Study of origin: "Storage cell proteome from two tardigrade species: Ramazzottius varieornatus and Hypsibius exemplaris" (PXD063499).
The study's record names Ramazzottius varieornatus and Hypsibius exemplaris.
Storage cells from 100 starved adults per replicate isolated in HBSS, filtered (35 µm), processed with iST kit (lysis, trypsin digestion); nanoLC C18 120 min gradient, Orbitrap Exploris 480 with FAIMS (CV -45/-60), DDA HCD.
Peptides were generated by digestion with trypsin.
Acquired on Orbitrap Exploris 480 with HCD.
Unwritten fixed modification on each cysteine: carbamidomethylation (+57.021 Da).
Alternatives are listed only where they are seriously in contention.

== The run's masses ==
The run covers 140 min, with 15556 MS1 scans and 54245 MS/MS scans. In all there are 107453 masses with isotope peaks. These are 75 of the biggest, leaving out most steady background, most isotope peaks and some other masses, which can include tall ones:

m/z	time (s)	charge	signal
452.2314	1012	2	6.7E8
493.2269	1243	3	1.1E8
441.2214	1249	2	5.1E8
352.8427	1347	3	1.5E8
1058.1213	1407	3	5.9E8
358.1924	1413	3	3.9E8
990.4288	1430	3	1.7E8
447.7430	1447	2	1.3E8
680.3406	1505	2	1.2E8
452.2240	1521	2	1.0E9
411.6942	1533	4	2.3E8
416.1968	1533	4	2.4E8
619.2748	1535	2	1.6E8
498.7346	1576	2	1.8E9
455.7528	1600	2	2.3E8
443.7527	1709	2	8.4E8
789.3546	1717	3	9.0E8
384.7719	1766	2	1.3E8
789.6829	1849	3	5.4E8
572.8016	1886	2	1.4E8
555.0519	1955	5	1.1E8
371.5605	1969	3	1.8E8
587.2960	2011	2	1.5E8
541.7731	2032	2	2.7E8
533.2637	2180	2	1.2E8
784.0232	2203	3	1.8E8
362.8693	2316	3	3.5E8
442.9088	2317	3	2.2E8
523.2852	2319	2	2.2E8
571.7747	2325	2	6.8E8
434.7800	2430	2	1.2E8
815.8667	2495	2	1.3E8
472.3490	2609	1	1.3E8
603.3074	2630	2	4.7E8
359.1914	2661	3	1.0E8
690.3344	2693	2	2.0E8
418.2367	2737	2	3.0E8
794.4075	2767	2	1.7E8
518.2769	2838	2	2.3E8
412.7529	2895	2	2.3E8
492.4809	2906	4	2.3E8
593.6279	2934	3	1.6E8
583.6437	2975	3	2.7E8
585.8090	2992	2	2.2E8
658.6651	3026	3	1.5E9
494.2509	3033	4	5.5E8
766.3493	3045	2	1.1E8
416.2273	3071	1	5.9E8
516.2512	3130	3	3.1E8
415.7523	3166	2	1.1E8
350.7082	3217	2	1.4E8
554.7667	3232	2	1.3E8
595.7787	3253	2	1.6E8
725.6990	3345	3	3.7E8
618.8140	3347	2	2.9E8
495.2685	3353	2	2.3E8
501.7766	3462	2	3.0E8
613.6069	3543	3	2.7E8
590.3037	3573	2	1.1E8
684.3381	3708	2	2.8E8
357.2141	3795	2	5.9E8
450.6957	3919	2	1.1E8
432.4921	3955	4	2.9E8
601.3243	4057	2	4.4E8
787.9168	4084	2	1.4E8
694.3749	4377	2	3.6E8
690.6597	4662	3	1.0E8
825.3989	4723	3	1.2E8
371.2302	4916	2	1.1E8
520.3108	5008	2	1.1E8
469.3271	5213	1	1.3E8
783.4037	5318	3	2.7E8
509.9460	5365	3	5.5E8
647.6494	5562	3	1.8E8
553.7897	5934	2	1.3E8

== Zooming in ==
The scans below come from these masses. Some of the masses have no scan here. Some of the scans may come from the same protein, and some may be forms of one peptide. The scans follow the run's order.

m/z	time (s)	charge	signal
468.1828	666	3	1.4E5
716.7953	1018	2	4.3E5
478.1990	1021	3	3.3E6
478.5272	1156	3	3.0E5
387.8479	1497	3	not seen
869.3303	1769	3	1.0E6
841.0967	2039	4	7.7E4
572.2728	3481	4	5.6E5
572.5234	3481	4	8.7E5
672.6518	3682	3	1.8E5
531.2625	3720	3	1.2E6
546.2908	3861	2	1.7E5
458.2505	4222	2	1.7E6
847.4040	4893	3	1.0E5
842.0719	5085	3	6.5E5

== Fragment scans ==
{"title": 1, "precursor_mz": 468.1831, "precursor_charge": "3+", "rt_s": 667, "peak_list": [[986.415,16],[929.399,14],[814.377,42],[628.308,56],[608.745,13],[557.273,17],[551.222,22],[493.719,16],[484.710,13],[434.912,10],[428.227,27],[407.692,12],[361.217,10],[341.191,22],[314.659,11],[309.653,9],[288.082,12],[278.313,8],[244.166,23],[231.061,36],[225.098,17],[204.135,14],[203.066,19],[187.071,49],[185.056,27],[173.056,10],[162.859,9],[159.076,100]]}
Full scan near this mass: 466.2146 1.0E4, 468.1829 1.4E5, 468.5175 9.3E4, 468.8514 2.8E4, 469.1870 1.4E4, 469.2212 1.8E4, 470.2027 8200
Best match: GEDDGDGEAESHGK, 99%
Source protein: Uncharacterized protein (RvY_14833-1, A0A1D1VUF8)
Fragment matches:
159.076,a2+
628.308,y6+
187.071,b2+
814.377,y8+
231.061,internal DD
428.227,y4+
341.191,y3+
551.222,y11++
203.066,internal DD-CO
557.273,y5+
225.098,internal SH
986.415,y10+
493.719,y10++
204.135,y2+
929.399,y9+
484.710,y10-H2O++
608.745,y12++
288.082,internal DDG
407.692,y8++
314.659,y6++
173.056,internal DG

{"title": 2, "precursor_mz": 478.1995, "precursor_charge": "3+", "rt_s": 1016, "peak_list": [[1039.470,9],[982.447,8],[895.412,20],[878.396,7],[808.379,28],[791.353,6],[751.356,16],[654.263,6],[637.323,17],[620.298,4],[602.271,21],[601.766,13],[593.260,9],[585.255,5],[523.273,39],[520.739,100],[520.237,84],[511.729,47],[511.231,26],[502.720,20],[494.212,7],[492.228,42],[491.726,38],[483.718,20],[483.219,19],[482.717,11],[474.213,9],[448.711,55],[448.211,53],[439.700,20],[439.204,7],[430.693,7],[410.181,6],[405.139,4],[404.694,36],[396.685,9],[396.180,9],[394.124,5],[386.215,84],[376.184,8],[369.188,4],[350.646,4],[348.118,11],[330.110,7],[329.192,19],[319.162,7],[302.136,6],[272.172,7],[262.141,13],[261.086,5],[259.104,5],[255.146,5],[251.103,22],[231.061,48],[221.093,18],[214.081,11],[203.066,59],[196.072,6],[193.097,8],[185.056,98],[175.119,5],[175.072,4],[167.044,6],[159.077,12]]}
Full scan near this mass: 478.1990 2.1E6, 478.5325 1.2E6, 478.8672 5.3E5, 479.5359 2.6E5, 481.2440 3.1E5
Best match: DDYGSSGNNHGGPR, 99%
Source protein: Uncharacterized protein (RvY_14833-1, A0A1D1VUF8)
Fragment matches:
520.739,y11++ iso1
520.237,y11++
386.215,y4+
203.066,a2+
448.711,y9++ iso1
448.211,y9++
231.061,b2+
511.729,y11-NH3++
492.228,y10++ iso1
523.273,y5+
491.726,y10++
404.694,y8++
808.379,y8+
511.231,y11-H2O++
439.700,y9-NH3++
895.412,y9+
329.192,y3+
221.093,internal YG
637.323,y6+
751.356,y7+
601.766,y12++
262.141,y5++
482.717,y10-H2O++
396.685,y8-NH3++ iso1
396.180,y8-NH3++
1039.470,y11+
593.260,y12-NH3++
376.184,y7++
982.447,y10+
193.097,internal YG-CO
319.162,y6++
272.172,y2+
439.204,y9-H2O++
791.353,y8-NH3+
259.104,internal SGN
175.119,y1+
255.146,y2-NH3+
394.124,b3+
369.188,y4-NH3+
175.072,internal SS

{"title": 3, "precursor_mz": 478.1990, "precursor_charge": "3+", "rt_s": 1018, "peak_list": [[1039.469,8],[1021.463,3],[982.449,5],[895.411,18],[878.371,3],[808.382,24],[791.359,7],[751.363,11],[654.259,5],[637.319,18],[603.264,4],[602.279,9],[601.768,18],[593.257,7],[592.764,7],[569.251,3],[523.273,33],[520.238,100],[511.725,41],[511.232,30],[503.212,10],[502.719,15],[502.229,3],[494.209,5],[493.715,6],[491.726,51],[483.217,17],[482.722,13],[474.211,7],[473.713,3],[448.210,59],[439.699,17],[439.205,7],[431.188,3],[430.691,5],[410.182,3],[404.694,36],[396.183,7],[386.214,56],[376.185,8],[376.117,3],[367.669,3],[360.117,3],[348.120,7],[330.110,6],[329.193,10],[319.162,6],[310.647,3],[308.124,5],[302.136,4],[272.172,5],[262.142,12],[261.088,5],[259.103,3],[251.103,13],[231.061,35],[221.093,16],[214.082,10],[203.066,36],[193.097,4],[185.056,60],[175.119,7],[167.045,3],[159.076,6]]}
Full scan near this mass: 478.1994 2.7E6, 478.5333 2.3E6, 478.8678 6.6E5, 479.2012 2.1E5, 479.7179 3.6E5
Same precursor as scan 2 and at about the same time. The peaks in common include scan 2's y8++, y9+, y9++, y10+, y10++, y11+, y11++ and y12++.
Best match: DDYGSSGNNHGGPR, 99%
Source protein: Uncharacterized protein (RvY_14833-1, A0A1D1VUF8)
Fragment matches:
520.238,y11++
448.210,y9++
386.214,y4+
491.726,y10++
511.725,y11-NH3++
404.694,y8++
203.066,a2+
231.061,b2+
523.273,y5+
511.232,y11-H2O++
808.382,y8+
895.411,y9+
637.319,y6+
601.768,y12++
439.699,y9-NH3++
483.217,y10-NH3++
221.093,internal YG
482.722,y10-H2O++
262.142,y5++
751.363,y7+
329.193,y3+
1039.469,y11+
376.185,y7++
175.119,y1+
791.359,y8-NH3+
439.205,y9-H2O++
592.764,y12-H2O++
593.257,y12-NH3++
396.183,y8-NH3++
319.162,y6++
308.124,internal YGS
982.449,y10+
272.172,y2+
193.097,internal YG-CO
310.647,y6-NH3++
259.103,internal SGN
376.117,b3-H2O+
367.669,y7-NH3++
1021.463,y11-H2O+

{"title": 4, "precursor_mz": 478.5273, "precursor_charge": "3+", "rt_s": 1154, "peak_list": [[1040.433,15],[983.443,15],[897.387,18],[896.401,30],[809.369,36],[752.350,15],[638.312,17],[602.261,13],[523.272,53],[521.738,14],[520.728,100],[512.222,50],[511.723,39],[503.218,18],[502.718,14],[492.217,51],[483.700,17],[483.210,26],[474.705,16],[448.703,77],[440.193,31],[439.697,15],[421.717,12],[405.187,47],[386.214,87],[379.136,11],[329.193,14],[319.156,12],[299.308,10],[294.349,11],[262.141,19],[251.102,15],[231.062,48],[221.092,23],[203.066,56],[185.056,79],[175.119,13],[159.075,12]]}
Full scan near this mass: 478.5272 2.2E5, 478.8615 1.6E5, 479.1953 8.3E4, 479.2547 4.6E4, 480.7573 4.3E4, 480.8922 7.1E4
Relative to scan 2, the neutral mass is about 0.98 Da heavier. Recurring here: scan 2's b2+, y1+, y3+, y4+, y5+ and y5++. Shifted by that mass, divided by the ion's charge: scan 2's y6+ to 638.312, y7+ to 752.350, y8+ to 809.369, y8++ to 405.187, y9+ to 896.401.
Best match: DDYGSSGNN(deam)HGGPR, 80% or DDYGSSGN(deam)NHGGPR, 15%
Source protein: Uncharacterized protein (RvY_14833-1, A0A1D1VUF8)
Fragment matches (top candidate):
520.728,y11++
386.214,y4+
448.703,y9++
203.066,a2+
523.272,y5+
492.217,y10++
512.222,y11-NH3++
231.062,b2+
405.187,y8++
511.723,y11-H2O++
809.369,y8+
440.193,y9-NH3++
896.401,y9+
483.210,y10-H2O++
221.092,internal YG
262.141,y5++
638.312,y6+
483.700,y10-NH3++
439.697,y9-H2O++
1040.433,y11+
983.443,y10+
752.350,y7+
329.193,y3+
602.261,y12++
175.119,y1+

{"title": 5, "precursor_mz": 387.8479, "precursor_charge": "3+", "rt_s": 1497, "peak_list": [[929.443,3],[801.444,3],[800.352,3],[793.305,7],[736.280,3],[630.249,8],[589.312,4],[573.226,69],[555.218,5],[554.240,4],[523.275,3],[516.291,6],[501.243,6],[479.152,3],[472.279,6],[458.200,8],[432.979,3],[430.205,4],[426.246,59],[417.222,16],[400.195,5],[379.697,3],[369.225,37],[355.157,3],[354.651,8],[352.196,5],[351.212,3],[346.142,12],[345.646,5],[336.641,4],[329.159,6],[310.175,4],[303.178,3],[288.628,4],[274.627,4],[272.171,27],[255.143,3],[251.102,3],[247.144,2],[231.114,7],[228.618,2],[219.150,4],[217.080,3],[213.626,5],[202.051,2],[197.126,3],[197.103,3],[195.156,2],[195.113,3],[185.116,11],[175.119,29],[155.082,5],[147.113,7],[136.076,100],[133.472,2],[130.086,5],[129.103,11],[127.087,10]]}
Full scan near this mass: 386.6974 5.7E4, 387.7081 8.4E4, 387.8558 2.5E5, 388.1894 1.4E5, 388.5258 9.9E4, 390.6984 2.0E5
Best match: GRDEDYGPPR, 99%
Source protein: Uncharacterized protein (RvY_14833-1, A0A1D1VUF8)
Fragment matches:
136.076,imm(Y)
573.226,b5+
426.246,y4+
369.225,y3+
175.119,y1+
272.171,y2+
185.116,y3++
127.087,internal GP-CO
458.200,b4+
793.305,b7+
329.159,b3+
213.626,y4++
352.196,y3-NH3+
155.082,internal GP
555.218,b5-H2O+
589.312,y5+
430.205,a4+
351.212,y3-H2O+
255.143,y2-NH3+
195.113,internal PP
197.103,b2-NH3+

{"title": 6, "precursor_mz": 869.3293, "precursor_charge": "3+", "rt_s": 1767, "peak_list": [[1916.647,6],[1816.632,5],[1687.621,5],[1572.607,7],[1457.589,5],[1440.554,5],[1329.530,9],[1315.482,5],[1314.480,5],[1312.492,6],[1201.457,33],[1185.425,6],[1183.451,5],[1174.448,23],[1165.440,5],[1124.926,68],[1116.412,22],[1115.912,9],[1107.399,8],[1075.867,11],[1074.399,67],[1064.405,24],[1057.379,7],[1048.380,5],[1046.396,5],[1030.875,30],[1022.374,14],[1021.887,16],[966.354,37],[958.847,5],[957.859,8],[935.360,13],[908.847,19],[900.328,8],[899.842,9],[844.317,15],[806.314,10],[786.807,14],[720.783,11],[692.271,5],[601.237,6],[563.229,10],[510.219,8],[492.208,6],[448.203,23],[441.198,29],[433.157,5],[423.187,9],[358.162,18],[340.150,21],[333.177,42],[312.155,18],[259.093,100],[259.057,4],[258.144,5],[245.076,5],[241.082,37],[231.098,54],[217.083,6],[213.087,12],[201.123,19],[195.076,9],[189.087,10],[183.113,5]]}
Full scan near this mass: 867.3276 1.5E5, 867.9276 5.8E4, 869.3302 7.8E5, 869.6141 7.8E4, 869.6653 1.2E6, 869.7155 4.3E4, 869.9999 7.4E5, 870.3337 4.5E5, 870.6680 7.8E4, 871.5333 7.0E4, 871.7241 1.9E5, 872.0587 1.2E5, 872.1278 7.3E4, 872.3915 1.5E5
Best match: EEVTSEDEDDQQHEENEDDGEK, 99%
Source protein: Uncharacterized protein (RvY_14833-1, A0A1D1VUF8)
Fragment matches:
259.093,b2+
1124.926,y19++
1074.399,y18++
231.098,a2+
333.177,y3+
241.082,b2-H2O+
966.354,y16++
1201.457,y10+
1030.875,y17++
441.198,b4-H2O+
1064.405,y9+
1174.448,y20++
448.203,y4+
1116.412,y19-NH3++
340.150,b3-H2O+
201.123,internal VT
908.847,y15++
358.162,b3+
1021.887,y17-H2O++
844.317,y14++
1022.374,b17++
786.807,y13++
935.360,y8+
720.783,y12-NH3++
189.087,internal TS
563.229,y5+
806.314,y7+
899.842,y15-H2O++
1115.912,y19-H2O++
1329.530,y11+
957.859,b16++
900.328,y15-NH3++
1572.607,y13+
1312.492,y11-NH3+
217.083,internal SE
601.237,y10++
692.271,y6+
1440.554,y12-NH3+
245.076,internal ED
1046.396,y9-H2O+
1165.440,y20-H2O++
433.157,internal TSED
1687.621,y14+
1457.589,y12+
183.113,internal VT-H2O
258.144,y2-H2O+
1183.451,y10-H2O+

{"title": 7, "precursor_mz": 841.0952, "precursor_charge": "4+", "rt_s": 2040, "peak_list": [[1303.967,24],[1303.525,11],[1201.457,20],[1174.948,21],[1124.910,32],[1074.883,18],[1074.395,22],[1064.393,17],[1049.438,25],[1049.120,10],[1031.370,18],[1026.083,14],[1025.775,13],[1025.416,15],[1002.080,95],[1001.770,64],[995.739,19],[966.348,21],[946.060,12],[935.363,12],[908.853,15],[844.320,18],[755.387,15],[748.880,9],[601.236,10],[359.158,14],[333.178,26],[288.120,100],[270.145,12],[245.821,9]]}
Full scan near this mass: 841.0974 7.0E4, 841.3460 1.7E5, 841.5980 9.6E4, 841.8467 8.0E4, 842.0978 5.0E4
Against scan 6, this peptide measures about 755.39 Da heavier. Recurring here: that scan's y9+, y10+, y10++, y14++, y15++, y16++, y18++ and y19++.
Best match: SEAAPATKEEVTSEDEDDQQHEENEDDGEK, 90%
Source protein: Uncharacterized protein (RvY_14833-1, A0A1D1VUF8)
Fragment matches:
288.120,b3+
1124.910,y19++
333.178,y3+
1074.395,y18++
966.348,y16++
1201.457,y10+
844.320,y14++
1064.393,y9+
1025.416,y27+++
908.853,y15++
359.158,b4+
270.145,internal PAT
935.363,y8+
1049.120,y28+++
601.236,y10++

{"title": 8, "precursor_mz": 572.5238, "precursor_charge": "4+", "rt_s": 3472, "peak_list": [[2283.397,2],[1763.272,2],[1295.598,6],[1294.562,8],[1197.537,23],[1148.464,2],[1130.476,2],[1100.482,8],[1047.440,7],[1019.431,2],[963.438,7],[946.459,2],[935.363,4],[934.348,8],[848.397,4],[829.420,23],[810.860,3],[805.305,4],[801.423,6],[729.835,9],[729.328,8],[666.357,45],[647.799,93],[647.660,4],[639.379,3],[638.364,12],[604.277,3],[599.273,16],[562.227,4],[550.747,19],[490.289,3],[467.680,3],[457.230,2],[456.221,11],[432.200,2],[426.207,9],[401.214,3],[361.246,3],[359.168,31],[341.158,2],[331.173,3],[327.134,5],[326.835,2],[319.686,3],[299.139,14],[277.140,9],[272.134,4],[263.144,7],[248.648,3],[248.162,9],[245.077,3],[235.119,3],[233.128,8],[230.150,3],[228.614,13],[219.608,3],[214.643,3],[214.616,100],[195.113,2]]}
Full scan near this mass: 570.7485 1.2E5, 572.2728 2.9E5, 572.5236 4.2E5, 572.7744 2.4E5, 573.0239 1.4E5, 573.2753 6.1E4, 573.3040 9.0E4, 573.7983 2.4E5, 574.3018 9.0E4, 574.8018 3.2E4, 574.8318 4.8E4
Best match: DRSPPLYYPPHDDNEELTK at M+1, 99%
Source protein: Uncharacterized protein (RvY_14833-1, A0A1D1VUF8)
Fragment matches:
647.799,y11++
666.357,b6+
359.168,b3+
829.420,b7+
1197.537,y10+
550.747,y9++
599.273,y10++
299.139,internal YY-CO
228.614,b4++
638.364,a6+
456.221,b4+
248.162,y2+
729.835,y12++ iso1
277.140,b5++
729.328,y12++
1100.482,y9+
963.438,y8+
801.423,a7+
327.134,internal YY
848.397,y7+
562.227,internal PPHDD
272.134,b2+
361.246,y3+
490.289,y4+
235.119,internal PH
230.150,y2-H2O+
331.173,a3+
219.608,b4-H2O++
810.860,y13++
195.113,internal PP
341.158,b3-H2O+
432.200,y11+++

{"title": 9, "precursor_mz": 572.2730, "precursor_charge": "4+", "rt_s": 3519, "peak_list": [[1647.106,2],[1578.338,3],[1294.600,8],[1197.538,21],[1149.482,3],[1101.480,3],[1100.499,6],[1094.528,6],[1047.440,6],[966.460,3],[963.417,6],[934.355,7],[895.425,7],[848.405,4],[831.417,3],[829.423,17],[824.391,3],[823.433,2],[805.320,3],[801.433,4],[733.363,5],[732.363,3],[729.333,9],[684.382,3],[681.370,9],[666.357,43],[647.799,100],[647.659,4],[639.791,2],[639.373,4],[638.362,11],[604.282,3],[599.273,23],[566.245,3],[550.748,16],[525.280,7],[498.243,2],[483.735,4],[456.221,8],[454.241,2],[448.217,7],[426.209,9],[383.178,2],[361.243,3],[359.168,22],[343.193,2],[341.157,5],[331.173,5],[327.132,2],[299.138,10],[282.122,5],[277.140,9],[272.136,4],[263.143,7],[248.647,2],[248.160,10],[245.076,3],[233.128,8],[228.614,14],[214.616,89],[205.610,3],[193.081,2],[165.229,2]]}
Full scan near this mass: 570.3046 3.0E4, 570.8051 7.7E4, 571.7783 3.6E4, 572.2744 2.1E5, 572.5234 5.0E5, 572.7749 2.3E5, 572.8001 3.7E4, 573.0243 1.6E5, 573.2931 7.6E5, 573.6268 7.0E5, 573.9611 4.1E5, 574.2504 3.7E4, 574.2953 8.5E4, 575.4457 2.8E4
Best match: DRSPPLYYPPHDDNEELTK, 99%
Source protein: Uncharacterized protein (RvY_14833-1, A0A1D1VUF8)
Fragment matches:
647.799,y11++
666.357,b6+
599.273,y10++
359.168,b3+
1197.538,y10+
829.423,b7+
550.748,y9++
228.614,b4++
638.362,a6+
299.138,internal YY-CO
248.160,y2+
729.333,y12++
277.140,b5++
456.221,b4+
1294.600,y11+
963.417,y8+
1100.499,y9+
341.157,b3-H2O+
733.363,y6+
331.173,a3+
272.136,b2+
848.405,y7+
361.243,y3+
327.132,internal YY

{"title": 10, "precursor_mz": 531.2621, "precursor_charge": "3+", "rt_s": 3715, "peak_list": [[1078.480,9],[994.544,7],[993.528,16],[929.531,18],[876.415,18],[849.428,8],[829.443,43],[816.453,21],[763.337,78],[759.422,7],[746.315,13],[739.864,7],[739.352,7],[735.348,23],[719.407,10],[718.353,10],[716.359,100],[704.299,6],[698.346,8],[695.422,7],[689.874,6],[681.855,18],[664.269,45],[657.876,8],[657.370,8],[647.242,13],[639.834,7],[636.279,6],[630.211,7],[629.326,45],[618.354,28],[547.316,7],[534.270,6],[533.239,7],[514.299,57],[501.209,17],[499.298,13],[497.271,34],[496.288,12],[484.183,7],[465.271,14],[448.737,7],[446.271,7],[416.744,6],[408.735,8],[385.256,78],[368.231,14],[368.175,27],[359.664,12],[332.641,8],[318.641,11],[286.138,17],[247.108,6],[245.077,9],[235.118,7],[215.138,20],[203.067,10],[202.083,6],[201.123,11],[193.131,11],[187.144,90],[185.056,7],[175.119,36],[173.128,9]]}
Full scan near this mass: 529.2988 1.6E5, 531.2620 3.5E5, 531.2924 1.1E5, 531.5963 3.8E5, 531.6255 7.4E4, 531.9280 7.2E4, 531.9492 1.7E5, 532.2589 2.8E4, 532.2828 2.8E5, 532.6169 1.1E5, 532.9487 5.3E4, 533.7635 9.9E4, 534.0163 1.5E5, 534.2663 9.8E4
Best match: NDDRYVLSDEPLR, 99%
Source protein: Uncharacterized protein (RvY_14833-1, A0A1D1VUF8)
Fragment matches:
716.359,y6+
763.337,b6+
385.256,y3+
514.299,y4+
629.326,y5+
664.269,b5+
829.443,y7+
175.119,y1+
497.271,y4-NH3+
876.415,b7+
681.855,y11++
501.209,b4+
368.231,y3-NH3+
647.242,b5-NH3+
746.315,b6-NH3+
496.288,y4-H2O+
193.131,y3++
201.123,internal LS
203.067,internal SD
173.128,internal LS-CO
245.077,internal DE
1078.480,b9+
698.346,y6-H2O+
332.641,b5++
484.183,b4-NH3+
185.056,internal SD-H2O
534.270,internal DRYV
202.083,a2+

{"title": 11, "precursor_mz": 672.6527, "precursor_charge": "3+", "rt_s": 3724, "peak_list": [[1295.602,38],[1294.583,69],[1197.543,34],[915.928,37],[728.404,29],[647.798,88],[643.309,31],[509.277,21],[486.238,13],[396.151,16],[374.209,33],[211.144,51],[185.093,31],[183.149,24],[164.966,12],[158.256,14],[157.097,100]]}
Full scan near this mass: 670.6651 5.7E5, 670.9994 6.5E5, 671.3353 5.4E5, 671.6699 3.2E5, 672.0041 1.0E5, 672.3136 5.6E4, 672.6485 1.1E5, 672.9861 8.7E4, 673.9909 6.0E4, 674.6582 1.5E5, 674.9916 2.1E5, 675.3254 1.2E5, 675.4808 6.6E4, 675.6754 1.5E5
Best match: SPPLYYPPHDDNEELTK at M+1, 60%
Source protein: Uncharacterized protein (RvY_14833-1, A0A1D1VUF8), if the peptide is right
Fragment matches:
157.097,a2+
647.798,y11++
1294.583,y11+
211.144,internal PL
915.928,y15++
1197.543,y10+
374.209,internal PLY
643.309,y16+++
185.093,b2+
183.149,internal PL-CO

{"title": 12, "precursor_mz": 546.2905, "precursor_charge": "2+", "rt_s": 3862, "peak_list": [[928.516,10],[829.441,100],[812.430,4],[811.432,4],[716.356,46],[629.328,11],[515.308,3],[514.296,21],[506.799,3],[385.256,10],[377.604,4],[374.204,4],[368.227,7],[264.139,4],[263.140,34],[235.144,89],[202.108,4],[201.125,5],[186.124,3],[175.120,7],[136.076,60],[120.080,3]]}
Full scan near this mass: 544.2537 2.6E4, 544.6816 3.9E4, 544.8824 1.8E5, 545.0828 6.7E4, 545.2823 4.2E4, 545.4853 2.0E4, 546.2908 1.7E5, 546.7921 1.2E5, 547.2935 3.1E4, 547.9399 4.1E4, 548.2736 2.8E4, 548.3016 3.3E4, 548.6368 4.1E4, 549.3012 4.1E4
Relative to scan 10, this peptide measures about 500.20 Da lighter. The peaks in common include scan 10's y1+, y3+, y4+, y5+, y6+ and y7+. Shifted by that mass: scan 10's b6+ to 263.140 (b2+ here).
Best match: YVLSDEPLR, 99%
Source protein: Uncharacterized protein (RvY_14833-1, A0A1D1VUF8)
Fragment matches:
829.441,y7+
235.144,a2+
136.076,imm(Y)
716.356,y6+
263.140,b2+
514.296,y4+
629.328,y5+
385.256,y3+
928.516,y8+
368.227,y3-NH3+
175.120,y1+
201.125,internal LS
812.430,y7-NH3+
811.432,y7-H2O+

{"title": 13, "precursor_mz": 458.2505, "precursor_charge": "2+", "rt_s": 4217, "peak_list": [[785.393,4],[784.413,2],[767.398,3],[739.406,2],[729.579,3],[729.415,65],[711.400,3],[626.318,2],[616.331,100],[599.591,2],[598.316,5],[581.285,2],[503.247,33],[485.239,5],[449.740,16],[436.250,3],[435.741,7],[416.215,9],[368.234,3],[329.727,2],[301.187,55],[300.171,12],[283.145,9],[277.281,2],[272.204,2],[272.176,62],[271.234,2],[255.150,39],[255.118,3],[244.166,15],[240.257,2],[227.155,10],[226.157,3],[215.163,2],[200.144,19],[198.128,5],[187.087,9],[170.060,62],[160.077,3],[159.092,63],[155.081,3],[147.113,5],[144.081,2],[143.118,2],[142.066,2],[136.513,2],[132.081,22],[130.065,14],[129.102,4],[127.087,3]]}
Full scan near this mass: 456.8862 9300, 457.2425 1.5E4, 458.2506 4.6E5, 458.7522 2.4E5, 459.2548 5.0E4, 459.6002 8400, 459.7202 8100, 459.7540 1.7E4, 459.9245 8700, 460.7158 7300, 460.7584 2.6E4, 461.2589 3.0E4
Best match: WLLSDGPK, 99%
Source protein: Uncharacterized protein (RvY_14833-1, A0A1D1VUF8)
Fragment matches:
616.331,y6+
729.415,y7+
159.092,imm(W)
272.176,a2+
301.187,y3+
503.247,y5+
449.740,prec-NH3++
244.166,y2+
300.171,b2+
416.215,y4+
598.316,y6-H2O+
147.113,y1+
485.239,y5-H2O+
129.102,y1-H2O+
226.157,y2-H2O+
711.400,y7-H2O+
127.087,internal GP-CO
155.081,internal GP

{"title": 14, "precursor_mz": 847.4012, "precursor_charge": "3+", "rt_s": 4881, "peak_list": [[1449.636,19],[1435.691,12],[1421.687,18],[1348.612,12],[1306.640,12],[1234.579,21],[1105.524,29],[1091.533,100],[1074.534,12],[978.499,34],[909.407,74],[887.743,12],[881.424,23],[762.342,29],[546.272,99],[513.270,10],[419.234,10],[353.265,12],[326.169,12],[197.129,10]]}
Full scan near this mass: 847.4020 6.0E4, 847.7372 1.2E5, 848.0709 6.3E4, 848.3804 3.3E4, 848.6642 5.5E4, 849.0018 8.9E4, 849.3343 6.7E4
Best match: REEPSYFPVENTP(ox)PAETYLER, 35%
Source protein: Uncharacterized protein (RvY_14833-1, A0A1D1VUF8), if the peptide is right
Fragment matches:
1091.533,y9+
546.272,y9++
909.407,b7+
978.499,y8+
1105.524,b9+
762.342,b6+
881.424,y7+
1234.579,b10+
1449.636,b12+
1306.640,y11+
326.169,internal PVE
1435.691,y12+
1348.612,b11+
197.129,internal PV

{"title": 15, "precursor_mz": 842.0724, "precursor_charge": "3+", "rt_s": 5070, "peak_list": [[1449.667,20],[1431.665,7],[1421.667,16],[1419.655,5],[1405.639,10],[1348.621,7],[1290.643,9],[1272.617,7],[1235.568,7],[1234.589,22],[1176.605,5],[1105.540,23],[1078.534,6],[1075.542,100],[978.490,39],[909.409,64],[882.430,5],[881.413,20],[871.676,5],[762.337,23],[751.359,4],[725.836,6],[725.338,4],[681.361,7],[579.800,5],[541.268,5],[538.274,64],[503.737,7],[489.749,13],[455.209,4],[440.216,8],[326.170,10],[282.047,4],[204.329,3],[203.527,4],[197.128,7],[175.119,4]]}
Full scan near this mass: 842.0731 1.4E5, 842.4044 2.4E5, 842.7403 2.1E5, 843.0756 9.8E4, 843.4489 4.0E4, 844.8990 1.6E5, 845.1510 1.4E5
Best match: REEPSYFPVENTPPAETYLER, 99%
Source protein: Uncharacterized protein (RvY_14833-1, A0A1D1VUF8)
Fragment matches:
1075.542,y9+
909.409,b7+
538.274,y9++
978.490,y8+
762.337,b6+
1105.540,b9+
1234.589,b10+
881.413,a7+
1449.667,b12+
1421.667,a12+
489.749,y8++
326.170,internal PVE
1290.643,y11+
440.216,internal PVEN
1348.621,b11+
681.361,y5+
1431.665,b12-H2O+
1272.617,y11-H2O+
197.128,internal PV
503.737,b8++
725.836,b12++ iso1
1176.605,y10+
579.800,y10-H2O++
455.209,b7++
725.338,b12++
751.359,y13-NH3++
175.119,y1+

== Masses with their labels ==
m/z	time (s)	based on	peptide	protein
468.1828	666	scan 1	GEDDGDGEAESHGK	Uncharacterized protein (A0A1D1VUF8)
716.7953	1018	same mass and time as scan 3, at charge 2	DDYGSSGNNHGGPR	Uncharacterized protein (A0A1D1VUF8)
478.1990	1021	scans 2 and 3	DDYGSSGNNHGGPR	Uncharacterized protein (A0A1D1VUF8)
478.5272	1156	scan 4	DDYGSSGNN(deam)HGGPR (site uncertain)	Uncharacterized protein (A0A1D1VUF8)
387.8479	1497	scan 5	GRDEDYGPPR	Uncharacterized protein (A0A1D1VUF8)
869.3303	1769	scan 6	EEVTSEDEDDQQHEENEDDGEK	Uncharacterized protein (A0A1D1VUF8)
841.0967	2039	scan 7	SEAAPATKEEVTSEDEDDQQHEENEDDGEK	Uncharacterized protein (A0A1D1VUF8)
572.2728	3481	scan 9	DRSPPLYYPPHDDNEELTK	Uncharacterized protein (A0A1D1VUF8)
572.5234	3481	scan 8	DRSPPLYYPPHDDNEELTK at M+1	Uncharacterized protein (A0A1D1VUF8)
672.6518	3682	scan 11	SPPLYYPPHDDNEELTK at M+1 (uncertain)	Uncharacterized protein (A0A1D1VUF8), if the peptide is right
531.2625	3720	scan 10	NDDRYVLSDEPLR	Uncharacterized protein (A0A1D1VUF8)
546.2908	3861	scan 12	YVLSDEPLR	Uncharacterized protein (A0A1D1VUF8)
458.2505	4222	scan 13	WLLSDGPK	Uncharacterized protein (A0A1D1VUF8)
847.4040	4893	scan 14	REEPSYFPVENTP(ox)PAETYLER (only a guess)	Uncharacterized protein (A0A1D1VUF8), if the peptide is right
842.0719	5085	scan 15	REEPSYFPVENTPPAETYLER	Uncharacterized protein (A0A1D1VUF8)

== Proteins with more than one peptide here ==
- Scans 1, 2, 3, 4, 5, 6, 7, 8, 9, 10, 12, 13 and 15: 10 peptides of Uncharacterized protein (RvY_14833-1, A0A1D1VUF8). These scans cover residues 69-81, 117-126, 168-181, 199-206, 382-402, 597-645 and 710-723 of its 1490 residues. Scans 11 and 14 may belong here too.